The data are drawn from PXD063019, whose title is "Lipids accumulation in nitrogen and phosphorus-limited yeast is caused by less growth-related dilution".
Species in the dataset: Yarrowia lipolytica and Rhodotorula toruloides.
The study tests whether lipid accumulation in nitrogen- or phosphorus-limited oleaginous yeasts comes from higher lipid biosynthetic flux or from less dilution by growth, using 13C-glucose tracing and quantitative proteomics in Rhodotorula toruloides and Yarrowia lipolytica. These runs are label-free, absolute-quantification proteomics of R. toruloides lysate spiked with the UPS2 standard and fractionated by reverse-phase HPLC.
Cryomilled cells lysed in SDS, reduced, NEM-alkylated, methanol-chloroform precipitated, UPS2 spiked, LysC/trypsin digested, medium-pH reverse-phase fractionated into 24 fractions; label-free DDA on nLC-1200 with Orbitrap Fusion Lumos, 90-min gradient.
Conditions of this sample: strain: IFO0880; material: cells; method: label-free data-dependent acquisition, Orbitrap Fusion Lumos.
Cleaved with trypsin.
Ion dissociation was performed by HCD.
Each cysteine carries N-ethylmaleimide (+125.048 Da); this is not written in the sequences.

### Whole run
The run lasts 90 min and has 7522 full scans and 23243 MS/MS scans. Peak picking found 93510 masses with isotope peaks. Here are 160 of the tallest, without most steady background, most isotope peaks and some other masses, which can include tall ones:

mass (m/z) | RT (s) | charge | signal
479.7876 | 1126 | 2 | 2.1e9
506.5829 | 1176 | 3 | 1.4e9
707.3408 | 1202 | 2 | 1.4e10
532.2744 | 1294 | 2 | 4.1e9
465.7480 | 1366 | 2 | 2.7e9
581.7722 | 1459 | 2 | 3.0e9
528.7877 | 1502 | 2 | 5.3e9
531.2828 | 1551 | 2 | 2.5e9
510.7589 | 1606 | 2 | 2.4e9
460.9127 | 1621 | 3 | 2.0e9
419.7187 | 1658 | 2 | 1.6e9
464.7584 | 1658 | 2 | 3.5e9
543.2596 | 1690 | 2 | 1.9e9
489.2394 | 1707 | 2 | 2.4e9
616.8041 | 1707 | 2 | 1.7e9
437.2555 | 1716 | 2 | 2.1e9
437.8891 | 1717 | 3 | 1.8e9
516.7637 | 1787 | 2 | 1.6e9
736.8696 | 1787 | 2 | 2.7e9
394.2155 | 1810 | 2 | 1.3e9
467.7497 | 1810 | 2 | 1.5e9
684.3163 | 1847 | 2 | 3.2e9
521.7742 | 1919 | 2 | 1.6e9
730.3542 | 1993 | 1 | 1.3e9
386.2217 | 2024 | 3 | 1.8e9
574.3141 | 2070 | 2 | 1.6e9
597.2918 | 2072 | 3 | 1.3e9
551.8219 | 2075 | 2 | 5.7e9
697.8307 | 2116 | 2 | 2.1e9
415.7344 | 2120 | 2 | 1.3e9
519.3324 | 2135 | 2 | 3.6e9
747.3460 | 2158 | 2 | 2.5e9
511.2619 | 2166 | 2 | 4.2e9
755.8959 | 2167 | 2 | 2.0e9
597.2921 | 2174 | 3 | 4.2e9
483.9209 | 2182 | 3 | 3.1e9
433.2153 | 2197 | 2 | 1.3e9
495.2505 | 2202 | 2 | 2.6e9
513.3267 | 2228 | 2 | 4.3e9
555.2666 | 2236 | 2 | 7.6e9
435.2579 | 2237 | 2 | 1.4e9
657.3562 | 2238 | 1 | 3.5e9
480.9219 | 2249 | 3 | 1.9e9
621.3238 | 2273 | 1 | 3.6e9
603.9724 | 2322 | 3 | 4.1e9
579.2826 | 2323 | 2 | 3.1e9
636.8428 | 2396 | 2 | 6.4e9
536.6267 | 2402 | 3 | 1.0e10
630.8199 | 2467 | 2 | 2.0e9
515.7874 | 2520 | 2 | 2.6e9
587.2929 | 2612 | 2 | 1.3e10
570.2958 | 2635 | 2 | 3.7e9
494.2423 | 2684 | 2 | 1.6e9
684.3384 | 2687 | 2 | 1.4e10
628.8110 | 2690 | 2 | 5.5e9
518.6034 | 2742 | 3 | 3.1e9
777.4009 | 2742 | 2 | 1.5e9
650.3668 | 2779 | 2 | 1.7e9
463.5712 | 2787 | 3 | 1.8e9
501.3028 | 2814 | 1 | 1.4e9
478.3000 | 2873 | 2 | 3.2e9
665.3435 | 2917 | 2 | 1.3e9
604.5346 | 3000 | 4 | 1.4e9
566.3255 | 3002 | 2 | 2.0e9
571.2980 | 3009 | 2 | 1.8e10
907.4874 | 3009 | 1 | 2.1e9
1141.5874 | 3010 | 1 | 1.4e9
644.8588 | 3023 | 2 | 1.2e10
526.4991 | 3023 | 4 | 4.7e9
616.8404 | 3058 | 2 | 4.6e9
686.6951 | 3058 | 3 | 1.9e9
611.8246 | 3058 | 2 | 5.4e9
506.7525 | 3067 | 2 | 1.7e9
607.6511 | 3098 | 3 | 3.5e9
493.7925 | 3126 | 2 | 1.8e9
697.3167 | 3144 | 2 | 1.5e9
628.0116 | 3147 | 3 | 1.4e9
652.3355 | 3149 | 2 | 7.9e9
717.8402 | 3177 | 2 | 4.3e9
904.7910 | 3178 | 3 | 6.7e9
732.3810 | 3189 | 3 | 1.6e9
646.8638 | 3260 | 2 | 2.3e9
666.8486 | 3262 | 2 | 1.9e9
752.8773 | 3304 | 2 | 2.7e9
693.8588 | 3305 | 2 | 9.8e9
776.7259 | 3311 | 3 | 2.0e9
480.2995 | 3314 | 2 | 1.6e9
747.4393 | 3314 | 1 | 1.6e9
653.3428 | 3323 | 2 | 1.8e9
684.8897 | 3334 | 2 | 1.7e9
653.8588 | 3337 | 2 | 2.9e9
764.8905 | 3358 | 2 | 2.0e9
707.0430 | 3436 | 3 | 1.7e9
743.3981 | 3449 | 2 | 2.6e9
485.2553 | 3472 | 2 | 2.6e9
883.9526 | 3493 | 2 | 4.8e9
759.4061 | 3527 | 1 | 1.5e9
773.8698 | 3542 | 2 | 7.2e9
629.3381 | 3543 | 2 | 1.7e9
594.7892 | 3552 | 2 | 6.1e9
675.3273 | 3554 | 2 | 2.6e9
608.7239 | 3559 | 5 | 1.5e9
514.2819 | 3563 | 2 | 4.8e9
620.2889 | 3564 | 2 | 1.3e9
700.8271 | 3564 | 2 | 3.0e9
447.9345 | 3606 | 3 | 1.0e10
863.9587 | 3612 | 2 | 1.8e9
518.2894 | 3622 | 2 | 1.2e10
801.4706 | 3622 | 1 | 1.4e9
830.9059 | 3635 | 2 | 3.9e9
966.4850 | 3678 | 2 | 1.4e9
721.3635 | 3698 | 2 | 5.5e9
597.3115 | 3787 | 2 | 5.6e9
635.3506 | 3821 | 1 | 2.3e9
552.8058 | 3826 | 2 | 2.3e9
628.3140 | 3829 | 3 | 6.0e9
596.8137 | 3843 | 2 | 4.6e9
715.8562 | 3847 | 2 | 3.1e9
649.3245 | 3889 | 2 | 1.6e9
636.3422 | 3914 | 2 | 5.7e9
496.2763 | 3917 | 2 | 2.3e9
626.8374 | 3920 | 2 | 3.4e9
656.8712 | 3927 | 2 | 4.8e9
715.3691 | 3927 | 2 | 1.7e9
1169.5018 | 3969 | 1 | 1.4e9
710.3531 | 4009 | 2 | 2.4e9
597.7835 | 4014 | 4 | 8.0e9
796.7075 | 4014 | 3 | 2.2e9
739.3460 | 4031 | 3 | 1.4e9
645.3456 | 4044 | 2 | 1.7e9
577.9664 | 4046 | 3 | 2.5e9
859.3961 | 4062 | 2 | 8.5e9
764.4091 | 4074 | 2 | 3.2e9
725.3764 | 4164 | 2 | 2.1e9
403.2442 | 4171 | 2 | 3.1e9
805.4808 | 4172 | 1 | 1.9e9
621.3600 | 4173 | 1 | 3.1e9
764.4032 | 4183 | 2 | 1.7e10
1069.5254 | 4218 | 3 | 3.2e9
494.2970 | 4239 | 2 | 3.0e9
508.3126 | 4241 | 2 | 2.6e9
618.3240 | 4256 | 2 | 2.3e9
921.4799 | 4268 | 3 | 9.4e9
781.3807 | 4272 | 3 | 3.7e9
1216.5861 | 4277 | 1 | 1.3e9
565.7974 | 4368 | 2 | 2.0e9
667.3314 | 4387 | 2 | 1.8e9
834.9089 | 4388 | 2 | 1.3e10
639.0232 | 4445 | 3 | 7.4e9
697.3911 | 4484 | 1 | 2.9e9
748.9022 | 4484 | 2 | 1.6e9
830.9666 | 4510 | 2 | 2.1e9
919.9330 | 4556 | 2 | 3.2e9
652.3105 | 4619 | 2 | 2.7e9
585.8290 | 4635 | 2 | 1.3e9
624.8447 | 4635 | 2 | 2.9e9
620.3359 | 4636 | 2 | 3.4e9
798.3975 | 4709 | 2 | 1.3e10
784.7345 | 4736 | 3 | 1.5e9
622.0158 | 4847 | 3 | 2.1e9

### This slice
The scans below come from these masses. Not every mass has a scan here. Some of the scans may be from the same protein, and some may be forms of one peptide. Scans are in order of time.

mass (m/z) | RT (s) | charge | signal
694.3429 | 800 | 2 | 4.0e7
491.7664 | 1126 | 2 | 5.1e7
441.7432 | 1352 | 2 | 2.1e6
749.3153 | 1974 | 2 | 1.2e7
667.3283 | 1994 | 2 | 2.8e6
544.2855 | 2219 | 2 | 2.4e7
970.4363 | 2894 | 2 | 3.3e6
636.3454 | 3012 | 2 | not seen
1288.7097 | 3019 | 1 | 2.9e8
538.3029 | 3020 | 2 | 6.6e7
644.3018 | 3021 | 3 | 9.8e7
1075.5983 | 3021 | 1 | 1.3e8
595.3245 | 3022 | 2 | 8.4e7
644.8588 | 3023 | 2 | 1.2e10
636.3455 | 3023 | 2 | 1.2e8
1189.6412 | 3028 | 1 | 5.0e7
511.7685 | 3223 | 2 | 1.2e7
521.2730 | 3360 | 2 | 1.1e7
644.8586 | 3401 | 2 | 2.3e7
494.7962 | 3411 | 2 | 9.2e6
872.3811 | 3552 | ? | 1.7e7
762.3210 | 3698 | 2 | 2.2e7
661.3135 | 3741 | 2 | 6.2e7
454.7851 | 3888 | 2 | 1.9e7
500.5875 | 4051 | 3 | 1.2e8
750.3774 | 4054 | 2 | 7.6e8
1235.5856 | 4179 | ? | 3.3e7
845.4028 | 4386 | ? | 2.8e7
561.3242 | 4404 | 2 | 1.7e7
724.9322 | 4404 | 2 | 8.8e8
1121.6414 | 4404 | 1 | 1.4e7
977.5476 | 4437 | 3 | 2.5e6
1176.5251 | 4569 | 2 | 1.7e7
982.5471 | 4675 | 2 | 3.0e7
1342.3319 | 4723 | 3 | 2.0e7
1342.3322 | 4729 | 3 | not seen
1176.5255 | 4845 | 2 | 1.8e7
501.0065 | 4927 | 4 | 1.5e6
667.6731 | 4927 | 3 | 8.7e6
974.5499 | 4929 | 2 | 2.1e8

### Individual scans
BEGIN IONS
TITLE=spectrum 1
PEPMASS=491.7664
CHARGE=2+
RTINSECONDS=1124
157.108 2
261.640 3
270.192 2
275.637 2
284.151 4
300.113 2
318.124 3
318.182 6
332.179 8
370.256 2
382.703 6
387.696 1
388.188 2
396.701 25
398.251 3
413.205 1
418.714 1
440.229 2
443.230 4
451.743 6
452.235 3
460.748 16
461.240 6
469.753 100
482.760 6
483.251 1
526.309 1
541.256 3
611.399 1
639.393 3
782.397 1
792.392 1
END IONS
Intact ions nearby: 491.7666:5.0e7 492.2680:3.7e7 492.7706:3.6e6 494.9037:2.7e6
ID: RIQTAIEK with an aluminium ion in place of three protons (+23.958 Da); the site is not settled [0.40]; or something else [0.60]
Protein: phosphopyruvate hydratase (AAT19DRAFT_9037, A0A2T0AIZ8), if the peptide is right
Peak labels: 270.192 (b2), 300.113 (y2), 370.256 (a3), 398.251 (b3), 418.714 (b7^2), 482.760 (parent-H2O^2), 483.251 (parent-NH3^2)

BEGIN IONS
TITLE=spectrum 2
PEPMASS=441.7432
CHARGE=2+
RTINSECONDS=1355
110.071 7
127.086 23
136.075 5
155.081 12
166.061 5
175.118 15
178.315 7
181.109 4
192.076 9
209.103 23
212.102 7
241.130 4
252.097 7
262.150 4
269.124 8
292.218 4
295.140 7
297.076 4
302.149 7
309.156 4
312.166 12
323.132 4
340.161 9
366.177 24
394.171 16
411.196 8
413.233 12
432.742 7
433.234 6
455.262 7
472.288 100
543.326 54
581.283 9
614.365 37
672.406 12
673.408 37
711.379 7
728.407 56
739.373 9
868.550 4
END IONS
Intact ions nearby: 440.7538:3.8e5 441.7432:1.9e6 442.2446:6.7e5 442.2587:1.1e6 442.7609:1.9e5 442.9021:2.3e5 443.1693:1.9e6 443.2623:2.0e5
ID: GPNAAPLSR [0.99]
Protein: phosphopyruvate hydratase (AAT19DRAFT_9037, A0A2T0AIZ8)
Peak labels: 127.086 (a2), 155.081 (b2), 175.118 (y1), 212.102 (internal PN), 241.130 (a3), 252.097 (b3-NH3), 262.150 (y2), 269.124 (b3), 312.166 (a4), 323.132 (b4-NH3), 340.161 (b4), 394.171 (b5-NH3), 411.196 (b5), 413.233 (y8^2), 432.742 (parent-H2O^2), 433.234 (parent-NH3^2), 455.262 (y4-NH3), 472.288 (y4), 543.326 (y5), 614.365 (y6), 711.379 (y7-NH3), 728.407 (y7)

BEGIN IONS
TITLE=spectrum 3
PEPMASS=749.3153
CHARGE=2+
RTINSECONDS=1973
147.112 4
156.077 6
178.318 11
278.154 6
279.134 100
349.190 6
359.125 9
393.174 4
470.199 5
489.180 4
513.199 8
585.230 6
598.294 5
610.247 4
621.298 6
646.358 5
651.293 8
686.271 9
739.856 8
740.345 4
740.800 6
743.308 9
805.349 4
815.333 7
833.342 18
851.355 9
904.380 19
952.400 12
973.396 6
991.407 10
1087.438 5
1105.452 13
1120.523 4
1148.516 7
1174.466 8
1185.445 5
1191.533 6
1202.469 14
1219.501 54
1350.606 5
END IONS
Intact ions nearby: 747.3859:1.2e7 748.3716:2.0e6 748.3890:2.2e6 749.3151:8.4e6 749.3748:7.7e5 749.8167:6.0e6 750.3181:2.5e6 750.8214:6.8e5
ID: ASSSHDTFASNNPY [0.99]
Protein: Etoposide-induced protein 2.4 (EI24)-domain containing protein (FGENESH: predicted gene_7.241, A0A0K3CHN2)
Peak labels: 279.134 (y2), 393.174 (y3), 470.199 (b5), 585.230 (b6), 610.247 (b12^2), 686.271 (b7), 740.800 (parent-NH3^2), 805.349 (a8), 815.333 (b8-H2O), 833.342 (b8), 904.380 (b9), 973.396 (b10-H2O), 991.407 (b10), 1087.438 (b11-H2O), 1105.452 (b11), 1202.469 (b12-NH3), 1219.501 (b12)

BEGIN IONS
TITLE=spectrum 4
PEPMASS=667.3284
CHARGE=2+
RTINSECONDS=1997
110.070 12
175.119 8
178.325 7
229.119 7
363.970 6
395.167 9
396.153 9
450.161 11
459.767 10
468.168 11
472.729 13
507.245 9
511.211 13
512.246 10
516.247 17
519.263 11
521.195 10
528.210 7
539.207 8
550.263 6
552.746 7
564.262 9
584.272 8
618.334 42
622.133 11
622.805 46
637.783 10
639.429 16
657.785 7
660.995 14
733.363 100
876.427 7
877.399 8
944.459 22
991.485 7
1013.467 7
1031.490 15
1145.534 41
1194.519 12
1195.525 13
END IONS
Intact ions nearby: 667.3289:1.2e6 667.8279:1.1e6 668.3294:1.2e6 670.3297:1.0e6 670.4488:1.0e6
ID: RGYAAVDPNSNVA [0.99]
Protein: Etoposide-induced protein 2.4 (EI24)-domain containing protein (FGENESH: predicted gene_7.241, A0A0K3CHN2)
Peak labels: 472.729 (b9^2), 507.245 (b10-H2O^2), 512.246 (internal PNSNV), 516.247 (b10^2), 519.263 (b5), 564.262 (b11-H2O^2), 584.272 (y6-NH3), 618.334 (b6), 622.805 (b12^2), 733.363 (b7), 944.459 (b9), 1031.490 (b10), 1145.534 (b11)

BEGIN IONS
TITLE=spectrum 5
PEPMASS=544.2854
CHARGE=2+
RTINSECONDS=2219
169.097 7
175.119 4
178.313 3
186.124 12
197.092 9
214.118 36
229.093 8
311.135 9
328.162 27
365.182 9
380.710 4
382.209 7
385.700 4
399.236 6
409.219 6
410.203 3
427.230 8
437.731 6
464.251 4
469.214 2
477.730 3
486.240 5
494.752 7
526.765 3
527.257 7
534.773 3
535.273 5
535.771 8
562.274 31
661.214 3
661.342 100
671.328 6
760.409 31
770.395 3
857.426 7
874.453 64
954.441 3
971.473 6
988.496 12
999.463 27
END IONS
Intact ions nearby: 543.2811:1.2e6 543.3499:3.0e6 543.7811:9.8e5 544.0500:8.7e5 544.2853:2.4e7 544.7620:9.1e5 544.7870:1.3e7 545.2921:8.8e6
ID: VNNVVH[Oxidation]SFR [0.75]; or something else [0.25]
Protein: Translationally-controlled tumor protein homolog (FGENESH: predicted gene_1.141, A0A0K3C766), if the peptide is right
Peak labels: 175.119 (y1), 186.124 (a2), 197.092 (b2-NH3), 214.118 (b2), 229.093 (internal NN), 311.135 (b3-NH3), 328.162 (b3), 380.710 (y6^2), 399.236 (a4), 409.219 (y3), 410.203 (b4-NH3), 427.230 (b4), 437.731 (y7^2), 486.240 (y8-NH3^2), 494.752 (y8^2), 535.771 (parent-NH3^2), 562.274 (y4), 661.342 (y5), 760.409 (y6), 857.426 (y7-NH3), 874.453 (y7), 971.473 (y8-NH3), 988.496 (y8)

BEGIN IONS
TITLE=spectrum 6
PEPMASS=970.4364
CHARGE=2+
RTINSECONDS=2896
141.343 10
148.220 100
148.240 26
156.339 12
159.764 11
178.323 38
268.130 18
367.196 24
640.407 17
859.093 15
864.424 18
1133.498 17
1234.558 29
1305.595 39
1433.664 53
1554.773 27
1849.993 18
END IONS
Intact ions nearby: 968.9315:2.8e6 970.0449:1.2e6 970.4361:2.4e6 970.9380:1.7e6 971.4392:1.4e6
ID: GGASAYGAATSTFDSSAYGAK [0.60]; or something else [0.40]
Protein: Etoposide-induced protein 2.4 (EI24)-domain containing protein (FGENESH: predicted gene_7.241, A0A0K3CHN2), if the peptide is right
Peak labels: 1133.498 (y11), 1234.558 (y12), 1305.595 (y13), 1433.664 (y15)

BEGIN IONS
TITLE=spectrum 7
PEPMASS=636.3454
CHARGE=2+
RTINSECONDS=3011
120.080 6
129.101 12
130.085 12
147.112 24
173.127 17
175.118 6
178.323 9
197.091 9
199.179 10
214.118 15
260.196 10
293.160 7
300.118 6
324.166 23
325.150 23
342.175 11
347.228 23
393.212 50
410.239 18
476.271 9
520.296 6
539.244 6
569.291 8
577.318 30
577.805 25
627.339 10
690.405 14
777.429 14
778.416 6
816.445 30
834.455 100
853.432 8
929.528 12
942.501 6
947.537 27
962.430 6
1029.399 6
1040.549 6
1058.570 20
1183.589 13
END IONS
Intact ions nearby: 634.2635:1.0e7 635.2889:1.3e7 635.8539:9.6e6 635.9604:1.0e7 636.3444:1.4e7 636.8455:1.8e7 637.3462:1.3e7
ID: VNQ[Ammonia-loss]IGSITESIK [0.75]; or something else [0.25]
Protein: phosphopyruvate hydratase (AAT19DRAFT_9037, A0A2T0AIZ8), if the peptide is right
Peak labels: 129.101 (y1-H2O), 130.085 (y1-NH3), 147.112 (y1), 197.091 (b2-NH3), 214.118 (b2), 260.196 (y2), 325.150 (b3), 347.228 (y3), 476.271 (y4), 577.318 (y5), 577.805 (y11-H2O^2), 627.339 (parent-H2O^2), 690.405 (y6), 777.429 (y7), 816.445 (y8-H2O), 834.455 (y8), 929.528 (y9-H2O), 947.537 (y9), 1040.549 (y10-H2O), 1058.570 (y10)

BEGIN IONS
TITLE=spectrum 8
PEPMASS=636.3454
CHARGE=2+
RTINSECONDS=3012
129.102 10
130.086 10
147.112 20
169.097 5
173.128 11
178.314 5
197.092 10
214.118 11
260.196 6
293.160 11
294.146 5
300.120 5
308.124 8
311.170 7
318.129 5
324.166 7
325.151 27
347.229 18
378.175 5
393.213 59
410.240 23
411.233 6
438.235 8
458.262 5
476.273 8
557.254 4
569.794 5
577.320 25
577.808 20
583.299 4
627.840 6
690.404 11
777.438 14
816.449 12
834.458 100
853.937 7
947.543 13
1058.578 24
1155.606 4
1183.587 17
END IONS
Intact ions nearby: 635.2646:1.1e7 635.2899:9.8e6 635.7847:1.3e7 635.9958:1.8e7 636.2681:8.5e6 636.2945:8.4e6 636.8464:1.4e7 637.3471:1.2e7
ID: VNQ[Ammonia-loss]IGSITESIK [0.60]; or VN[Ammonia-loss]QIGSITESIK [0.10]; or something else [0.30]
Protein: phosphopyruvate hydratase (AAT19DRAFT_9037, A0A2T0AIZ8), if the peptide is right
Peak labels (top candidate): 129.102 (y1-H2O), 130.086 (y1-NH3), 147.112 (y1), 197.092 (b2-NH3), 214.118 (b2), 260.196 (y2), 300.120 (internal TES-H2O), 308.124 (b3-NH3), 318.129 (internal TES), 325.151 (b3), 347.229 (y3), 410.240 (a4), 438.235 (b4), 458.262 (y4-H2O), 476.273 (y4), 577.320 (y5), 577.808 (y11-H2O^2), 690.404 (y6), 777.438 (y7), 816.449 (y8-H2O), 834.458 (y8), 947.543 (y9), 1058.578 (y10)

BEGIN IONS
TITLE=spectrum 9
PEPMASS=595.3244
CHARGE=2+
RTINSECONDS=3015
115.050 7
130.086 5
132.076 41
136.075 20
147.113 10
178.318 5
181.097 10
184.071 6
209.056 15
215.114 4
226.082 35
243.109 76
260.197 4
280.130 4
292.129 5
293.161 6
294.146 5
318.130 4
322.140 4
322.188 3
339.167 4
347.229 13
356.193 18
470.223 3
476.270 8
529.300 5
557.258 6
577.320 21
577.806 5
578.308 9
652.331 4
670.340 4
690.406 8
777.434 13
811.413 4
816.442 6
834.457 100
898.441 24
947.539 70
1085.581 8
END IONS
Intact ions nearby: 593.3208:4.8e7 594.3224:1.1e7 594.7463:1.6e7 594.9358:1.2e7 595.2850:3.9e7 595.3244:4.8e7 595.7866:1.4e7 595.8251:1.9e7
ID: NQIGSITESIK [0.99]
Protein: phosphopyruvate hydratase (AAT19DRAFT_9037, A0A2T0AIZ8)
Peak labels: 130.086 (y1-NH3), 147.113 (y1), 215.114 (a2), 226.082 (b2-NH3), 243.109 (b2), 260.197 (y2), 318.130 (internal TES), 339.167 (b3-NH3), 347.229 (y3), 356.193 (b3), 476.270 (y4), 529.300 (y10-H2O^2), 577.320 (y5), 690.406 (y6), 777.434 (y7), 816.442 (y8-H2O), 834.457 (y8), 947.539 (y9)

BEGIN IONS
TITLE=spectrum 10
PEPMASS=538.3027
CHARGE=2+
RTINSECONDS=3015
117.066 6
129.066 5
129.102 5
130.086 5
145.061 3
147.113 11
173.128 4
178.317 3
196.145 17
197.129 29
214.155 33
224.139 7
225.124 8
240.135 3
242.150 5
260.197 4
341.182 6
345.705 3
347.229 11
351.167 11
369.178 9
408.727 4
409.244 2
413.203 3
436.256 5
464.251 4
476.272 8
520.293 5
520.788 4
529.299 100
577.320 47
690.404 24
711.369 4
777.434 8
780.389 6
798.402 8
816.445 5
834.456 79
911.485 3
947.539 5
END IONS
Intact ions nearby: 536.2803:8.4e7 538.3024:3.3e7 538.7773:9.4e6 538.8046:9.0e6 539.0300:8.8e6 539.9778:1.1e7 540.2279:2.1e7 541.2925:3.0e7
Relative to scan 9, the neutral mass is about 114.04 Da lighter. The peaks in common include scan 9's y2, y3, y4, y5, y6, y7, y8 and y9. Shifted by that mass: scan 9's b3 to 242.150 (b2 here).
ID: QIGSITESIK [0.99]
Protein: phosphopyruvate hydratase (AAT19DRAFT_9037, A0A2T0AIZ8)
Peak labels: 117.066 (internal GS-CO), 129.102 (y1-H2O), 130.086 (y1-NH3), 145.061 (internal GS), 147.113 (y1), 214.155 (a2), 224.139 (b2-H2O), 225.124 (b2-NH3), 242.150 (b2), 260.197 (y2), 345.705 (y6^2), 347.229 (y3), 369.178 (b4-NH3), 408.727 (y8-H2O^2), 476.272 (y4), 529.299 (parent-H2O^2), 577.320 (y5), 690.404 (y6), 711.369 (b7-H2O), 777.434 (y7), 798.402 (b8-H2O), 816.445 (y8-H2O), 834.456 (y8), 911.485 (b9-H2O), 947.539 (y9)

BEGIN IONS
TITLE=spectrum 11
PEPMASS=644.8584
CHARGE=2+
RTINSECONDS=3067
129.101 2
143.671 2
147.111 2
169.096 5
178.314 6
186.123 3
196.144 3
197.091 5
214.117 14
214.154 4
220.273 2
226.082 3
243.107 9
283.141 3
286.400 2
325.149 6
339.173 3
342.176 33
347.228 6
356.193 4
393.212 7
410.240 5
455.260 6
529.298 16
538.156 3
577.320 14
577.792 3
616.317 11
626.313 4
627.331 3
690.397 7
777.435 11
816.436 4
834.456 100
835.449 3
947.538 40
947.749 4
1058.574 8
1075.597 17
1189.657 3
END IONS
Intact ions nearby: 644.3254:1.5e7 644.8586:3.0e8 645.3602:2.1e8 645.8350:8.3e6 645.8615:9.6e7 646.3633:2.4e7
Against scan 9, this peptide measures about 99.07 Da heavier. The two peak together, so the shorter may have broken off the longer in the ion source. Shared peaks include scan 9's y1, y3, y5, y6, y7, y8 and y9. Shifted by that mass: scan 9's b2 to 342.176 (b3 here), b3 to 455.260 (b4 here).
ID: VNQIGSITESIK [0.99]
Protein: phosphopyruvate hydratase (AAT19DRAFT_9037, A0A2T0AIZ8)
Peak labels: 129.101 (y1-H2O), 147.111 (y1), 186.123 (a2), 197.091 (b2-NH3), 214.117 (b2), 243.107 (internal NQ), 325.149 (b3-NH3), 342.176 (b3), 347.228 (y3), 356.193 (internal NQI), 455.260 (b4), 529.298 (y10-H2O^2), 577.320 (y5), 690.397 (y6), 777.435 (y7), 816.436 (y8-H2O), 834.456 (y8), 947.538 (y9), 1058.574 (y10-NH3), 1075.597 (y10)

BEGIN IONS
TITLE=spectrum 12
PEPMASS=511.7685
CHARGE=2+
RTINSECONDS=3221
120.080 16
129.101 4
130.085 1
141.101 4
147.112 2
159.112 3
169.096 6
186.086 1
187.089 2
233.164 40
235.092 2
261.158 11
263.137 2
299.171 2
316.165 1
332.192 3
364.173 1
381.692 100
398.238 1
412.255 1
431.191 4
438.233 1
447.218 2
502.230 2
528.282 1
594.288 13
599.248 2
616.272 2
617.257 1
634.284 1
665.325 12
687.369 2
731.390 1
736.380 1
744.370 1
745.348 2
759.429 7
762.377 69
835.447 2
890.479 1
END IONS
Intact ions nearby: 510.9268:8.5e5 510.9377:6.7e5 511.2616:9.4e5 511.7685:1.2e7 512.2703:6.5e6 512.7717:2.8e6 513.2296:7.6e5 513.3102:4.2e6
ID: FLPAFDANK [0.99]
Protein: non-specific serine/threonine protein kinase (AAT19DRAFT_11459, A0A2S9ZWU0)
Peak labels: 120.080 (immonium F), 129.101 (y1-H2O), 130.085 (y1-NH3), 141.101 (internal PA-CO), 147.112 (y1), 169.096 (internal PA), 186.086 (internal AN), 233.164 (a2), 261.158 (b2), 316.165 (internal PAF), 332.192 (y3), 381.692 (y7^2), 431.191 (internal PAFD), 438.233 (y8^2), 447.218 (y4), 502.230 (internal PAFDA), 594.288 (y5), 616.272 (internal PAFDAN), 665.325 (y6), 744.370 (b7-H2O), 745.348 (y7-NH3), 762.377 (b7)

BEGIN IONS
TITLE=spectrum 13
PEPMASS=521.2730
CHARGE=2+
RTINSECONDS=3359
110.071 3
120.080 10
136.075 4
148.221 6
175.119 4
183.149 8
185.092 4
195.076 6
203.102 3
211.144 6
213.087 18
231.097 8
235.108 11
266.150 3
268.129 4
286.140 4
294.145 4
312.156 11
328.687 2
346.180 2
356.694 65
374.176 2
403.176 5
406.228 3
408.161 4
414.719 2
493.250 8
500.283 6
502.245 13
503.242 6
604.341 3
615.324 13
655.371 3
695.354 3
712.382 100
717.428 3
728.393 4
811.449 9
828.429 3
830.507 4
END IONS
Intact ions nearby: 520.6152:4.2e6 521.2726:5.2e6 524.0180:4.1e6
ID: ETVPLVCR [0.99]
Protein: BY PROTMAP: gi|647399658|emb|CDR44556.1| RHTO0S09e06194g1_1 [Rhodosporidium toruloides] (FGENESH: predicted gene_11.88, A0A0K3CRA2)
Peak labels: 175.119 (y1), 183.149 (internal PL-CO), 203.102 (a2), 211.144 (internal PL), 213.087 (b2-H2O), 231.097 (b2), 312.156 (b3-H2O), 356.694 (y5^2), 403.176 (y2), 406.228 (y6^2), 502.245 (y3), 615.324 (y4), 695.354 (y5-NH3), 712.382 (y5), 811.449 (y6)

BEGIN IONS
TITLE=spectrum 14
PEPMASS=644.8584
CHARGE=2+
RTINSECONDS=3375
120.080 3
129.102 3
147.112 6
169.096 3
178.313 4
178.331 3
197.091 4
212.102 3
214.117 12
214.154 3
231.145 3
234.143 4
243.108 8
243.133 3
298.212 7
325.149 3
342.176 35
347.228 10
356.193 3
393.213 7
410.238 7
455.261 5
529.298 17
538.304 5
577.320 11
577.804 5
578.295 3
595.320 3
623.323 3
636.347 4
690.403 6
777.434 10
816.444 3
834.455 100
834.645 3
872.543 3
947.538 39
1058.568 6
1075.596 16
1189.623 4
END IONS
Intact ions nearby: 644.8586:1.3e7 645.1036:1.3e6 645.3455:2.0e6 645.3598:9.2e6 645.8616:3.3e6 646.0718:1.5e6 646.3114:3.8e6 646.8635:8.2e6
Same precursor as scan 11, but 5 min later. The peaks in common include that scan's y1, y3, y5, y6, y7, y8, y9 and y10.
ID: VNQIGSITESIK [0.99]
Protein: phosphopyruvate hydratase (AAT19DRAFT_9037, A0A2T0AIZ8)
Peak labels: 129.102 (y1-H2O), 147.112 (y1), 197.091 (b2-NH3), 214.117 (b2), 243.108 (internal NQ), 325.149 (b3-NH3), 342.176 (b3), 347.228 (y3), 356.193 (internal NQI), 455.261 (b4), 529.298 (y10-H2O^2), 538.304 (y10^2), 577.320 (y5), 595.320 (y11^2), 636.347 (parent-NH3^2), 690.403 (y6), 777.434 (y7), 816.444 (y8-H2O), 834.455 (y8), 947.538 (y9), 1058.568 (y10-NH3), 1075.596 (y10)

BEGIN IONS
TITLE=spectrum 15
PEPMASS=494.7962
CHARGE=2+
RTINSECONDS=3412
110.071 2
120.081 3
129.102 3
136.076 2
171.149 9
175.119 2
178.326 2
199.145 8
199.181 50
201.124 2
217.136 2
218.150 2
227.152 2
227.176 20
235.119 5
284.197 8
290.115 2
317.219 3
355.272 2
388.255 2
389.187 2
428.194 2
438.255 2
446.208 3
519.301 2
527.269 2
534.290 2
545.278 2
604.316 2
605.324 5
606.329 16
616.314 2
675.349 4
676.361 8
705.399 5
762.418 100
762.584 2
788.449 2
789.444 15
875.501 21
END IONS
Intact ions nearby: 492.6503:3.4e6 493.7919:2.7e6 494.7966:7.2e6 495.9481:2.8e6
ID: ILGVSMAVAK [0.99]
Protein: phosphopyruvate hydratase (AAT19DRAFT_9037, A0A2T0AIZ8)
Peak labels: 129.102 (y1-H2O), 199.181 (a2), 201.124 (y2-NH3), 218.150 (y2), 227.176 (b2), 284.197 (b3), 290.115 (internal SMA), 317.219 (y3), 388.255 (y4), 389.187 (internal VSMA), 438.255 (y9^2), 519.301 (y5), 606.329 (y6), 705.399 (y7), 762.418 (y8), 875.501 (y9)

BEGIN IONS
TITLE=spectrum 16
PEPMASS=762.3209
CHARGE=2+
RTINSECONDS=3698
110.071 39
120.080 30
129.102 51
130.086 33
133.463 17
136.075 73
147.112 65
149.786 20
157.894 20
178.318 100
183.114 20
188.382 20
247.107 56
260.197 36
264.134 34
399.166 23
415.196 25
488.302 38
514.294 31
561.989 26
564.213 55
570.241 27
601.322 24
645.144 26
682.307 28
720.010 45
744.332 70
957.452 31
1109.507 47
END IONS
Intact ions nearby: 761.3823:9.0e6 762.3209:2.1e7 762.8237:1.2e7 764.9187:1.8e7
ID: no reliable match

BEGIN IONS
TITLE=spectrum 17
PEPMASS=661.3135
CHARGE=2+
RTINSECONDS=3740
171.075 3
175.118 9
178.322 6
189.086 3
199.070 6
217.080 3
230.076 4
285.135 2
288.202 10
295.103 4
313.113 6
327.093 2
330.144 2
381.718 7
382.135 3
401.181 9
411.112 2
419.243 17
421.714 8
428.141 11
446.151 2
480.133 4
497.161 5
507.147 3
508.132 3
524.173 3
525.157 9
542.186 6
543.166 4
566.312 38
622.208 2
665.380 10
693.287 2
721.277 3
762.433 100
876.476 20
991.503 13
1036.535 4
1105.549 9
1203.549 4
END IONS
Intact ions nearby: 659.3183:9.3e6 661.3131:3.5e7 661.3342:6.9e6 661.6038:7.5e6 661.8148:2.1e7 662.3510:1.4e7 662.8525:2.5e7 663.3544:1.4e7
ID: ESNDNPVFMLR [0.99]
Protein: FGENESH: predicted gene_9.96 protein (FGENESH: predicted gene_9.96, A0A0K3CGS1)
Peak labels: 175.118 (y1), 189.086 (a2), 199.070 (b2-H2O), 217.080 (b2), 230.076 (internal ND), 288.202 (y2), 313.113 (b3-H2O), 381.718 (y6^2), 419.243 (y3), 428.141 (b4-H2O), 446.151 (b4), 542.186 (b5-H2O), 543.166 (b5-NH3), 566.312 (y4), 665.380 (y5), 762.433 (y6), 876.476 (y7), 991.503 (y8), 1105.549 (y9)

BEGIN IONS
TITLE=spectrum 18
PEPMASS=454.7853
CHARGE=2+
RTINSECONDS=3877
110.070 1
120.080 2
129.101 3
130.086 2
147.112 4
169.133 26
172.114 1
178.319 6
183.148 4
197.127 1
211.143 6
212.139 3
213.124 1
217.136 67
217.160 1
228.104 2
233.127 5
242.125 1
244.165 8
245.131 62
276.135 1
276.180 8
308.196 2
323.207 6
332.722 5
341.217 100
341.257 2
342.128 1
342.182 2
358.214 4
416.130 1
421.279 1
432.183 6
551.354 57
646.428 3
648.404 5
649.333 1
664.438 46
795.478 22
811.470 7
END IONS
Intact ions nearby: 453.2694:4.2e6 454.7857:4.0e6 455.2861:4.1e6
ID: IMIPLPPK [0.99]
Protein: 26S proteasome regulatory subunit 7 homolog (AAT19DRAFT_15192, A0A2T0A6J9)
Peak labels: 129.101 (y1-H2O), 130.086 (y1-NH3), 147.112 (y1), 183.148 (internal IP-CO), 211.143 (internal IP), 217.136 (a2), 244.165 (y2), 245.131 (b2), 276.180 (y5^2), 308.196 (internal PLP), 323.207 (y3-H2O), 332.722 (y6^2), 341.217 (y3), 342.182 (internal MIP), 358.214 (b3), 421.279 (internal IPLP), 551.354 (y5), 664.438 (y6), 795.478 (y7)

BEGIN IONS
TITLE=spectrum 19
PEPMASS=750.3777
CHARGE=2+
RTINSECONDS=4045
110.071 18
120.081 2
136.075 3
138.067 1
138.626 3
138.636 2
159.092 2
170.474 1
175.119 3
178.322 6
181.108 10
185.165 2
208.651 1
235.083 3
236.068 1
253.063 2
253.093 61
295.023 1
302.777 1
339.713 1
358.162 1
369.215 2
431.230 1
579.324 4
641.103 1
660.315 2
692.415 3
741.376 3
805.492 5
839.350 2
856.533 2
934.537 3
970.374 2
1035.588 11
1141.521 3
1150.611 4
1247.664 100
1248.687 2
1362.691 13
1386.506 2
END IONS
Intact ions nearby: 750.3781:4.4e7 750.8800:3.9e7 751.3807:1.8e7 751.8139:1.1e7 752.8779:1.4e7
ID: HDPDTELLGYLAR [0.99]
Protein: RHTO0S04e11034g1_1 (RHTO0S_04e11034g, A0A061AQL6)
Peak labels: 110.071 (immonium H), 136.075 (immonium Y), 175.119 (y1), 235.083 (b2-H2O), 253.093 (b2), 579.324 (y5), 692.415 (y6), 741.376 (parent-H2O^2), 805.492 (y7), 934.537 (y8), 1035.588 (y9), 1141.521 (b10), 1150.611 (y10), 1247.664 (y11), 1362.691 (y12)

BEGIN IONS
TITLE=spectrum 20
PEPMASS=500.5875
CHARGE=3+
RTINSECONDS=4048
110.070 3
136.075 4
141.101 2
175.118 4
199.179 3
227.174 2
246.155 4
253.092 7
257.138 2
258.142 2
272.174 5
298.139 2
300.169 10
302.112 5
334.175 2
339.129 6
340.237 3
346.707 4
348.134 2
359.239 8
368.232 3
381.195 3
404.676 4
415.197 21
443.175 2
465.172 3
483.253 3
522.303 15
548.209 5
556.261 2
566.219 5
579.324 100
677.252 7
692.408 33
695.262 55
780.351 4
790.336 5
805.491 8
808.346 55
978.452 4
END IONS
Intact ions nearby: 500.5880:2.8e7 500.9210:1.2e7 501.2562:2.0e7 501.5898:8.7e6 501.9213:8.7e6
Same neutral mass as scan 19, at another charge and at about the same time. The peaks in common include that scan's b2, y1, y5, y6 and y7.
ID: HDPDTELLGYLAR [0.99]
Protein: RHTO0S04e11034g1_1 (RHTO0S_04e11034g, A0A061AQL6)
Peak labels: 110.070 (immonium H), 136.075 (immonium Y), 175.118 (y1), 199.179 (internal LL-CO), 227.174 (internal LL), 246.155 (y2), 253.092 (b2), 334.175 (internal LGY), 339.129 (b6-H2O^2), 346.707 (y6^2), 348.134 (b6^2), 359.239 (y3), 404.676 (b7^2), 443.175 (internal PDTE), 465.172 (b4), 522.303 (y4), 548.209 (b5-H2O), 556.261 (internal PDTEL), 566.219 (b5), 579.324 (y5), 677.252 (b6-H2O), 692.408 (y6), 695.262 (b6), 780.351 (a7), 790.336 (b7-H2O), 805.491 (y7), 808.346 (b7), 978.452 (b9)

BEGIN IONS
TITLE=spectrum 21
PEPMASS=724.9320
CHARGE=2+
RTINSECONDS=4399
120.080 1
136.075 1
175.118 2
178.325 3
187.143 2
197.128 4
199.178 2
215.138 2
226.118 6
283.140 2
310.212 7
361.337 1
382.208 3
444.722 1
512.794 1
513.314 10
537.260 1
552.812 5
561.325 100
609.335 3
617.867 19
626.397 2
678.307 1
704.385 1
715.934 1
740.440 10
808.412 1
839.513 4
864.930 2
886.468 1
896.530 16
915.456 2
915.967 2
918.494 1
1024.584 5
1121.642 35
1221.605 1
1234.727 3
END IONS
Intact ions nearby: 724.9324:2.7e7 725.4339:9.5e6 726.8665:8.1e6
ID: LTLPQGVNLPAGIR [0.99]
Protein: non-specific serine/threonine protein kinase (AAT19DRAFT_11459, A0A2S9ZWU0)
Peak labels: 175.118 (y1), 187.143 (a2), 197.128 (b2-H2O), 215.138 (b2), 226.118 (internal PQ), 283.140 (internal PQG), 310.212 (b3-H2O), 382.208 (internal PQGV), 512.794 (y10^2), 513.314 (y5), 552.812 (y11-NH3^2), 561.325 (y11^2), 609.335 (internal PQGVNL), 617.867 (y12^2), 626.397 (y6), 715.934 (parent-H2O^2), 740.440 (y7), 839.513 (y8), 896.530 (y9), 1024.584 (y10), 1121.642 (y11), 1234.727 (y12)

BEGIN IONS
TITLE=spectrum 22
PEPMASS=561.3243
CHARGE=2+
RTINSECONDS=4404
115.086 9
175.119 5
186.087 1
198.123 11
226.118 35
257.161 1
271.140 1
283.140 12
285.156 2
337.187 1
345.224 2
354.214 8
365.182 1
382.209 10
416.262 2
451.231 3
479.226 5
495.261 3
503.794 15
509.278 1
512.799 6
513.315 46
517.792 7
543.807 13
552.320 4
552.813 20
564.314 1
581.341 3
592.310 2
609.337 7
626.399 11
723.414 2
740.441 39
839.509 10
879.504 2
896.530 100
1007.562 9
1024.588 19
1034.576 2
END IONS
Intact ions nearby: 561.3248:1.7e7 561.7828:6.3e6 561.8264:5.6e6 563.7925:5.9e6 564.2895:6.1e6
Relative to scan 21, the neutral mass is about 327.22 Da lighter. The two peak together, so the shorter may have broken off the longer in the ion source. Shared peaks include that scan's y1, y5, y6, y7, y8, y9, y10 and y10^2.
ID: PQGVNLPAGIR [0.99]
Protein: non-specific serine/threonine protein kinase (AAT19DRAFT_11459, A0A2S9ZWU0)
Peak labels: 175.119 (y1), 186.087 (internal QG), 198.123 (a2), 226.118 (b2), 257.161 (y5^2), 271.140 (internal GVN), 283.140 (b3), 285.156 (internal QGV), 345.224 (y3), 354.214 (a4), 365.182 (b4-NH3), 382.209 (b4), 416.262 (y4), 479.226 (b5-NH3), 512.799 (y10^2), 513.315 (y5), 552.320 (parent-H2O^2), 552.813 (parent-NH3^2), 581.341 (a6), 592.310 (b6-NH3), 609.337 (b6), 626.399 (y6), 723.414 (y7-NH3), 740.441 (y7), 839.509 (y8), 879.504 (y9-NH3), 896.530 (y9), 1007.562 (y10-NH3), 1024.588 (y10)

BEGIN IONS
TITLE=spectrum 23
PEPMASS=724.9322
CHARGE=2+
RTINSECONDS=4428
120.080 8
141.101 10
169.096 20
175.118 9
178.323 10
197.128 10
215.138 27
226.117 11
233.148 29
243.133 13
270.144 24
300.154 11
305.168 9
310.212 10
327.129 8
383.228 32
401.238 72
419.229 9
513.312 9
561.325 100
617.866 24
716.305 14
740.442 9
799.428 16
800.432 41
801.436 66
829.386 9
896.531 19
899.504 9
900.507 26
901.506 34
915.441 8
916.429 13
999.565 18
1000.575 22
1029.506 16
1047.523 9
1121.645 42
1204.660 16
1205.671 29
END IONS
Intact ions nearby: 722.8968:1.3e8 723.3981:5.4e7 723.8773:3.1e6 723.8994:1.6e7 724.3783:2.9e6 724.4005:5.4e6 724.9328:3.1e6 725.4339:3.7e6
Same precursor as scan 21 and at about the same time. Recurring here: scan 21's b2, y1, y5, y7, y9, y11, y11^2 and y12^2.
ID: LTLPQGVNLPAGIR [0.90]
Protein: non-specific serine/threonine protein kinase (AAT19DRAFT_11459, A0A2S9ZWU0)
Peak labels: 175.118 (y1), 197.128 (b2-H2O), 215.138 (b2), 226.117 (internal PAG), 310.212 (b3-H2O), 513.312 (y5), 561.325 (y11^2), 617.866 (y12^2), 740.442 (y7), 896.531 (y9), 1121.645 (y11)

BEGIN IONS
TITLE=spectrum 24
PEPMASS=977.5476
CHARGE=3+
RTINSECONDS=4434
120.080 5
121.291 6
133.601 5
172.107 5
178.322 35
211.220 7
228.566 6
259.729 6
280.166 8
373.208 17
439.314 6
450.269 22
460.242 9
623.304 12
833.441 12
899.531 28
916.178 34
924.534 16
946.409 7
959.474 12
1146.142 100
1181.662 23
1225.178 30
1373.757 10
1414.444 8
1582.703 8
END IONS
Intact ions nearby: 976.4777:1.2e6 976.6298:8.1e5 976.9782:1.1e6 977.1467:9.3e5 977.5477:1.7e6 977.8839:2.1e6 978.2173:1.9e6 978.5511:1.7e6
ID: ALPSLSAPTSSAPSRIPTPSLPPPPPPVAK [0.60]; or something else [0.40]
Protein: BY PROTMAP: gi|647399658|emb|CDR44556.1| RHTO0S09e06194g1_1 [Rhodosporidium toruloides] (FGENESH: predicted gene_11.88, A0A0K3CRA2), if the peptide is right
Peak labels: 450.269 (y9^2), 899.531 (y9), 916.178 (y28^3), 924.534 (y18^2), 1146.142 (y23^2), 1181.662 (y24^2), 1225.178 (y25^2), 1373.757 (y28^2)

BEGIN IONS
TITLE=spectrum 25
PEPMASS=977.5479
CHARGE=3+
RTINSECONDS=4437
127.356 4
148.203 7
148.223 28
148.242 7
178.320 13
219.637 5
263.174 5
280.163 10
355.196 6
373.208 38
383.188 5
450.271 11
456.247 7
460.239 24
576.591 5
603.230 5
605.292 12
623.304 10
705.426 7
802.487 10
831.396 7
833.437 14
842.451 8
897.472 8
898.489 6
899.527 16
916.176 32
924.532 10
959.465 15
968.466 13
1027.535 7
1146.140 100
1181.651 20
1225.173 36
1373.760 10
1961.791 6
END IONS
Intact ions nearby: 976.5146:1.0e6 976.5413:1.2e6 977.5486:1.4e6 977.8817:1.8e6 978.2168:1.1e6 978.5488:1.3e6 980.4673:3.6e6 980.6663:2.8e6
ID: ALPSLSAPTSSAPSRIPTPSLPPPPPPVAK [0.90]
Protein: BY PROTMAP: gi|647399658|emb|CDR44556.1| RHTO0S09e06194g1_1 [Rhodosporidium toruloides] (FGENESH: predicted gene_11.88, A0A0K3CRA2)
Peak labels: 383.188 (internal PTPS), 450.271 (y9^2), 456.247 (internal PSLSA), 705.426 (y7), 802.487 (y8), 899.527 (y9), 916.176 (y28^3), 924.532 (y18^2), 1146.140 (y23^2), 1181.651 (y24^2), 1225.173 (y25^2), 1373.760 (y28^2)

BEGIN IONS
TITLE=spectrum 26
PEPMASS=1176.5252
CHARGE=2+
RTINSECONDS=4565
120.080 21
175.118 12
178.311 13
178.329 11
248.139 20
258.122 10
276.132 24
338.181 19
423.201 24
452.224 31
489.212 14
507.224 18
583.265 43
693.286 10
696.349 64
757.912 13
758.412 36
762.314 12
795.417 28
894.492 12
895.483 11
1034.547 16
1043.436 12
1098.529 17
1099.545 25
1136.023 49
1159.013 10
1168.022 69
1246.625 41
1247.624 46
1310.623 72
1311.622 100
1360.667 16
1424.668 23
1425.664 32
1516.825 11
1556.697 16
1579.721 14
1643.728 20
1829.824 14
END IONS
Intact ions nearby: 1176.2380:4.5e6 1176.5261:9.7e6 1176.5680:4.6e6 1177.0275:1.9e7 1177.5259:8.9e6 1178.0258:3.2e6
ID: QFFTGESMNPDGM[Oxidation]VVLMNYR [0.99]
Protein: Translationally-controlled tumor protein homolog (FGENESH: predicted gene_1.141, A0A0K3C766)
Peak labels: 120.080 (immonium F), 175.118 (y1), 248.139 (a2), 258.122 (b2-H2O), 276.132 (b2), 338.181 (y2), 423.201 (b3), 452.224 (y3), 507.224 (b4-NH3), 583.265 (y4), 693.286 (b6-NH3), 696.349 (y5), 795.417 (y6), 894.492 (y7), 1034.547 (y9-CH4SO), 1098.529 (y9), 1168.022 (parent-NH3^2), 1246.625 (y11-CH4SO), 1247.624 (y11-CH4SO M+1), 1310.623 (y11), 1311.622 (y11 M+1), 1360.667 (y12-CH4SO), 1424.668 (y12), 1425.664 (y12 M+1)

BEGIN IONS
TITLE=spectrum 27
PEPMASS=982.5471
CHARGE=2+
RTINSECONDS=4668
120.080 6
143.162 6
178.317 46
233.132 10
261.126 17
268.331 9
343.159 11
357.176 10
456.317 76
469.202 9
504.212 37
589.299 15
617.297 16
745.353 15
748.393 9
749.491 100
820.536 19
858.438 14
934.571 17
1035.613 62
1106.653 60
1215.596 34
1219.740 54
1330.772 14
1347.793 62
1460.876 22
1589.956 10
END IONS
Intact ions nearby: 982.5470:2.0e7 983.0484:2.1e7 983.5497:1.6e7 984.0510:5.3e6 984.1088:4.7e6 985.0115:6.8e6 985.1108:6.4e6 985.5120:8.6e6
ID: M[Oxidation]LNEIQLATNAPPVPVLK [0.99]
Protein: a variant or close relative of RHTO0S04e11034g1_1 (RHTO0S_04e11034g, A0A061AQL6)
Peak labels: 233.132 (a2), 261.126 (b2), 357.176 (internal LNE), 456.317 (y4), 504.212 (b4), 589.299 (a5), 617.297 (b5), 745.353 (b6), 749.491 (y7), 820.536 (y8), 858.438 (b7), 934.571 (y9), 1035.613 (y10), 1106.653 (y11), 1215.596 (b11), 1219.740 (y12), 1330.772 (y13-NH3), 1347.793 (y13), 1460.876 (y14)

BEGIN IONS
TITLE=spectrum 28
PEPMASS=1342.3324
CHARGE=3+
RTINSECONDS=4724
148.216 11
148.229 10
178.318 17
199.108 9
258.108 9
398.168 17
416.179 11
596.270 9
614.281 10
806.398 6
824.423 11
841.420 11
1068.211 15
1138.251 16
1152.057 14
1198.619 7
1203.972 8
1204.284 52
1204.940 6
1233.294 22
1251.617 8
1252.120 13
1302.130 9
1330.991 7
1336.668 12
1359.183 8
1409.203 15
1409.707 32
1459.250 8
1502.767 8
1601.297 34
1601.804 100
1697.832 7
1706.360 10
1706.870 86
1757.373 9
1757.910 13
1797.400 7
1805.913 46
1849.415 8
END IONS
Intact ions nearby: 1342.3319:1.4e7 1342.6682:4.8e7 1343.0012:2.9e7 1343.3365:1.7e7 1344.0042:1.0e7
ID: EGAASPTPLPTSVTLTSLSGYANQPSRPSFEGSQIYASR [0.60]; or something else [0.40]
Protein: GTPase activating protein (AAT19DRAFT_10181, A0A2T0A022), if the peptide is right
Peak labels: 258.108 (b3), 398.168 (b5-H2O), 416.179 (b5), 596.270 (b7-H2O), 614.281 (b7), 806.398 (b9-H2O), 824.423 (b9), 841.420 (y15^2), 1251.617 (y23^2), 1252.120 (y23^2 M+1), 1302.130 (y24^2), 1336.668 (parent-NH3^3), 1409.203 (y26^2), 1409.707 (y26^2 M+1), 1601.297 (b32^2), 1601.804 (b32^2 M+1), 1697.832 (y32-NH3^2), 1706.360 (y32^2)

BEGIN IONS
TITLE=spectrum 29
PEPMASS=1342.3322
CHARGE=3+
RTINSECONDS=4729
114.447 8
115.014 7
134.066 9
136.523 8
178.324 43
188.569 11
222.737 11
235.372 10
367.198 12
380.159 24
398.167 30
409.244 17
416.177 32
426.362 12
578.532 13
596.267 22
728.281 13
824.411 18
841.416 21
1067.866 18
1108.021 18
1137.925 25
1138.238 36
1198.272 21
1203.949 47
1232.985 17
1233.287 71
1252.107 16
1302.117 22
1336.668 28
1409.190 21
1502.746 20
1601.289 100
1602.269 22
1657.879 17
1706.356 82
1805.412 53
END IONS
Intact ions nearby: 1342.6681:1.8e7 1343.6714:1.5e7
ID: EGAASPTPLPTSVTLTSLSGYANQPSRPSFEGSQIYASR [0.60]; or something else [0.40]
Protein: GTPase activating protein (AAT19DRAFT_10181, A0A2T0A022), if the peptide is right
Peak labels: 398.167 (b5-H2O), 409.244 (internal PTPL), 416.177 (b5), 596.267 (b7-H2O), 824.411 (b9), 841.416 (y15^2), 1108.021 (y20^2), 1302.117 (y24^2), 1336.668 (parent-NH3^3), 1409.190 (y26^2), 1601.289 (b32^2), 1706.356 (y32^2), 1805.412 (y34^2)

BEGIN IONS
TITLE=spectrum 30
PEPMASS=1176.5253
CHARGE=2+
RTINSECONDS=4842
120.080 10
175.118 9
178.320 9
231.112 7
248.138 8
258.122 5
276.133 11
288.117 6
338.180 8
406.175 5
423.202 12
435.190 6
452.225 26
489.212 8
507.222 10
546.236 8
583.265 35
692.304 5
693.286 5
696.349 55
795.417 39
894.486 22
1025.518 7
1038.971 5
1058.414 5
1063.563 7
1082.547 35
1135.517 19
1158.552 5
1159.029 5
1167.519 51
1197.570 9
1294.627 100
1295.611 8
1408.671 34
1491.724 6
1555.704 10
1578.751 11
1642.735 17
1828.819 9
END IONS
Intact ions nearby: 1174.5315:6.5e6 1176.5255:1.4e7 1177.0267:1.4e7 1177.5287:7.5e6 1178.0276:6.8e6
The same precursor as scan 26, but 5 min later. A modification may sit on another residue here, which would move the fragments between the two sites. Shared peaks include scan 26's b3, y1, y2, y3, y4, y5, y6 and y7.
ID: QFFTGESM[Oxidation]NPDGMVVLMNYR [0.99]
Protein: Translationally-controlled tumor protein homolog (FGENESH: predicted gene_1.141, A0A0K3C766)
Peak labels: 120.080 (immonium F), 175.118 (y1), 248.138 (a2), 258.122 (b2-H2O), 276.133 (b2), 288.117 (internal TGE), 338.180 (y2), 406.175 (b3-NH3), 423.202 (b3), 435.190 (internal FTGE), 452.225 (y3), 507.222 (b4-NH3), 583.265 (y4), 692.304 (b6-H2O), 693.286 (b6-NH3), 696.349 (y5), 795.417 (y6), 894.486 (y7), 1025.518 (y8), 1038.971 (y18^2), 1058.414 (b9), 1082.547 (y9), 1167.519 (parent-H2O^2), 1197.570 (y10), 1294.627 (y11), 1408.671 (y12), 1555.704 (y13), 1642.735 (y14)

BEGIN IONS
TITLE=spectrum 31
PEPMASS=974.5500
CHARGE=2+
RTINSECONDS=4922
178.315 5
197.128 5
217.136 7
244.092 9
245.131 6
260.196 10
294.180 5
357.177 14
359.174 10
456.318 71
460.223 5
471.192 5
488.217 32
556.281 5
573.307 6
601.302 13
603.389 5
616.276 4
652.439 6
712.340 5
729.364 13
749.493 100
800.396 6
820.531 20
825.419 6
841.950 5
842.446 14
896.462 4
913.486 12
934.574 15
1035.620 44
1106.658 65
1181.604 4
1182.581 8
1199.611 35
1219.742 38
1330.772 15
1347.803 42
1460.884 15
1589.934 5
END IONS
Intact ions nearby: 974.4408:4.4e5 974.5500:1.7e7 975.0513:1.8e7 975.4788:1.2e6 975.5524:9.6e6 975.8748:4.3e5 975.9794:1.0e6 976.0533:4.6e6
Against scan 27, the neutral mass is about 15.99 Da lighter. Recurring here: scan 27's y7, y8, y9, y10, y11, y12, y13 and y14. Shifted by that mass: that scan's b2 to 245.131, b4 to 488.217, b5 to 601.302, b6 to 729.364, b7 to 842.446.
ID: MLNEIQLATNAPPVPVLK [0.99]
Protein: a variant or close relative of RHTO0S04e11034g1_1 (RHTO0S_04e11034g, A0A061AQL6)
Peak labels: 197.128 (internal PV), 217.136 (a2), 244.092 (internal NE), 245.131 (b2), 260.196 (y2), 294.180 (internal PPV), 357.177 (internal LNE), 359.174 (b3), 456.318 (y4), 460.223 (a4), 471.192 (b4-NH3), 488.217 (b4), 573.307 (a5), 601.302 (b5), 603.389 (internal PPVPVL), 652.439 (y6), 712.340 (b6-NH3), 729.364 (b6), 749.493 (y7), 820.531 (y8), 825.419 (b7-NH3), 842.446 (b7), 896.462 (b8-NH3), 913.486 (b8), 934.574 (y9), 1035.620 (y10), 1106.658 (y11), 1181.604 (b11-H2O), 1182.581 (b11-NH3), 1199.611 (b11), 1219.742 (y12), 1330.772 (y13-NH3), 1347.803 (y13), 1460.884 (y14), 1589.934 (y15)

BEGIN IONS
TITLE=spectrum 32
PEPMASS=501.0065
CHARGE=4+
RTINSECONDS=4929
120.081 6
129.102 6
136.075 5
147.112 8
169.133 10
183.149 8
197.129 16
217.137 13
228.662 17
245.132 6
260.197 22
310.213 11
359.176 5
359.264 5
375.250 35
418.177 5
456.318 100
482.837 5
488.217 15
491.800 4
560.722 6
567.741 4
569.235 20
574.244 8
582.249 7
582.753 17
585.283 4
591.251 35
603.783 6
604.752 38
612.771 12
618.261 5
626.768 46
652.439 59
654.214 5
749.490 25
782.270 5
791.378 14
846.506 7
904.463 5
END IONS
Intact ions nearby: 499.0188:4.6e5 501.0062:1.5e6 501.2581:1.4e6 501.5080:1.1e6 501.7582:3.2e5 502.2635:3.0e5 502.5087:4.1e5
Relative to scan 31, this peptide measures about 52.91 Da heavier. The peaks in common include that scan's b2, b3, y2, y4, y6 and y7. Shifted by that mass: that scan's b5 to 654.214, b6 to 782.270.
ID: MLNEIQLATNAPPVPVLK, carrying an iron(III) ion in place of three protons (+52.911 Da) at an undetermined site [0.90]
Protein: a variant or close relative of RHTO0S04e11034g1_1 (RHTO0S_04e11034g, A0A061AQL6)
Peak labels: 129.102 (y1-H2O), 147.112 (y1), 169.133 (internal PV-CO), 197.129 (internal PV), 217.137 (a2), 228.662 (y4^2), 245.132 (b2), 260.197 (y2), 310.213 (internal PVL), 359.176 (b3), 359.264 (y3), 375.250 (y7^2), 456.318 (y4), 652.439 (y6), 654.214 (b5), 749.490 (y7), 782.270 (b6)

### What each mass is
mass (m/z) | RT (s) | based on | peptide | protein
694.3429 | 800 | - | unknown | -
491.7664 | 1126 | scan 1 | RIQTAIEK with an aluminium ion in place of three protons (+23.958 Da) (unlocalised) (only a guess) | phosphopyruvate hydratase (A0A2T0AIZ8), if the peptide is right
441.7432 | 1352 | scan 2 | GPNAAPLSR | phosphopyruvate hydratase (A0A2T0AIZ8)
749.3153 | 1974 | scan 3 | ASSSHDTFASNNPY | Etoposide-induced protein 2.4 (EI24)-domain containing protein (A0A0K3CHN2)
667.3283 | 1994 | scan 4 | RGYAAVDPNSNVA | Etoposide-induced protein 2.4 (EI24)-domain containing protein (A0A0K3CHN2)
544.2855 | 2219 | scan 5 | VNNVVH[Oxidation]SFR (uncertain) | Translationally-controlled tumor protein homolog (A0A0K3C766), if the peptide is right
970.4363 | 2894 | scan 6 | GGASAYGAATSTFDSSAYGAK (uncertain) | Etoposide-induced protein 2.4 (EI24)-domain containing protein (A0A0K3CHN2), if the peptide is right
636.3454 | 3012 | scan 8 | VNQ[Ammonia-loss]IGSITESIK (uncertain) | phosphopyruvate hydratase (A0A2T0AIZ8), if the peptide is right
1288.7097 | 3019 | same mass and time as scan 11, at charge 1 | VNQIGSITESIK | phosphopyruvate hydratase (A0A2T0AIZ8)
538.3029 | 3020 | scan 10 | QIGSITESIK | phosphopyruvate hydratase (A0A2T0AIZ8)
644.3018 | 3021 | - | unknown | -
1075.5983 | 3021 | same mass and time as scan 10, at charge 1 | QIGSITESIK | phosphopyruvate hydratase (A0A2T0AIZ8)
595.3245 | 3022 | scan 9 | NQIGSITESIK | phosphopyruvate hydratase (A0A2T0AIZ8)
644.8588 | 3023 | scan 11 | VNQIGSITESIK | phosphopyruvate hydratase (A0A2T0AIZ8)
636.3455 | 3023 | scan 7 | VNQ[Ammonia-loss]IGSITESIK (uncertain) | phosphopyruvate hydratase (A0A2T0AIZ8), if the peptide is right
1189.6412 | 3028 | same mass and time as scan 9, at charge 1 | NQIGSITESIK | phosphopyruvate hydratase (A0A2T0AIZ8)
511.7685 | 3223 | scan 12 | FLPAFDANK | non-specific serine/threonine protein kinase (A0A2S9ZWU0)
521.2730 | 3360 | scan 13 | ETVPLVCR | BY PROTMAP: gi|647399658|emb|CDR44556.1| RHTO0S09e06194g1_1 [Rhodosporidium toruloides] (A0A0K3CRA2)
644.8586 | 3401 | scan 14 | VNQIGSITESIK | phosphopyruvate hydratase (A0A2T0AIZ8)
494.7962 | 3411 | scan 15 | ILGVSMAVAK | phosphopyruvate hydratase (A0A2T0AIZ8)
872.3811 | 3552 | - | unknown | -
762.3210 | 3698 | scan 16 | unknown | -
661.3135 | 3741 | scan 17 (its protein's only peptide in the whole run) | ESNDNPVFMLR | FGENESH: predicted gene_9.96 protein (A0A0K3CGS1) (rests on one peptide)
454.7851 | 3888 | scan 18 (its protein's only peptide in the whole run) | IMIPLPPK | 26S proteasome regulatory subunit 7 homolog (A0A2T0A6J9) (rests on one peptide)
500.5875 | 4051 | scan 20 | HDPDTELLGYLAR | RHTO0S04e11034g1_1 (A0A061AQL6)
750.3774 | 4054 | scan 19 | HDPDTELLGYLAR | RHTO0S04e11034g1_1 (A0A061AQL6)
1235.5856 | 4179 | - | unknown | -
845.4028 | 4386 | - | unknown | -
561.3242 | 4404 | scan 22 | PQGVNLPAGIR | non-specific serine/threonine protein kinase (A0A2S9ZWU0)
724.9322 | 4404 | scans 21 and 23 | LTLPQGVNLPAGIR | non-specific serine/threonine protein kinase (A0A2S9ZWU0)
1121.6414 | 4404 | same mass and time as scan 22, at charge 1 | PQGVNLPAGIR | non-specific serine/threonine protein kinase (A0A2S9ZWU0)
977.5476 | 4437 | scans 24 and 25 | ALPSLSAPTSSAPSRIPTPSLPPPPPPVAK | BY PROTMAP: gi|647399658|emb|CDR44556.1| RHTO0S09e06194g1_1 [Rhodosporidium toruloides] (A0A0K3CRA2)
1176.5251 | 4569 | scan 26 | QFFTGESMNPDGM[Oxidation]VVLMNYR | Translationally-controlled tumor protein homolog (A0A0K3C766)
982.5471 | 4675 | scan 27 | M[Oxidation]LNEIQLATNAPPVPVLK | a variant or close relative of RHTO0S04e11034g1_1 (A0A061AQL6)
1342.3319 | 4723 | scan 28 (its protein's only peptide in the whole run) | EGAASPTPLPTSVTLTSLSGYANQPSRPSFEGSQIYASR (uncertain) | GTPase activating protein (A0A2T0A022), if the peptide is right (rests on one peptide)
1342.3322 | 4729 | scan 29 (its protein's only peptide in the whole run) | EGAASPTPLPTSVTLTSLSGYANQPSRPSFEGSQIYASR (uncertain) | GTPase activating protein (A0A2T0A022), if the peptide is right (rests on one peptide)
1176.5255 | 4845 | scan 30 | QFFTGESM[Oxidation]NPDGMVVLMNYR | Translationally-controlled tumor protein homolog (A0A0K3C766)
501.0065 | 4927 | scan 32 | MLNEIQLATNAPPVPVLK plus an iron(III) ion in place of three protons (+52.911 Da), site not determined | a variant or close relative of RHTO0S04e11034g1_1 (A0A061AQL6)
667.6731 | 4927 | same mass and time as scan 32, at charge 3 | MLNEIQLATNAPPVPVLK and an iron(III) ion in place of three protons (+52.911 Da), position not fixed by the fragments | a variant or close relative of RHTO0S04e11034g1_1 (A0A061AQL6)
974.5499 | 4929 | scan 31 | MLNEIQLATNAPPVPVLK | a variant or close relative of RHTO0S04e11034g1_1 (A0A061AQL6)

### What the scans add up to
- Scans 2, 9, 10, 11, 14 and 15: 5 peptides of phosphopyruvate hydratase (AAT19DRAFT_9037, A0A2T0AIZ8). These scans cover residues 138-147, 373-384 and 464-472 of its 473 residues. Scans 1, 7 and 8 may belong here too.
- Scans 3 and 4: 2 peptides of Etoposide-induced protein 2.4 (EI24)-domain containing protein (FGENESH: predicted gene_7.241, A0A0K3CHN2). These scans cover residues 377-390 and 437-449 of its 497 residues. Scan 6 may belong here too.
- Scans 12, 21, 22 and 23: 3 peptides of non-specific serine/threonine protein kinase (AAT19DRAFT_11459, A0A2S9ZWU0). These scans cover residues 65-78 and 175-183 of its 547 residues.
- Scans 13 and 25: 2 peptides of BY PROTMAP: gi|647399658|emb|CDR44556.1| RHTO0S09e06194g1_1 [Rhodosporidium toruloides] (FGENESH: predicted gene_11.88, A0A0K3CRA2). These scans cover residues 517-524 and 1140-1169 of its 1183 residues. Scan 24 may belong here too.
- Scans 19, 20, 27, 31 and 32: 2 peptides of RHTO0S04e11034g1_1 (RHTO0S_04e11034g, A0A061AQL6) or of its close relatives.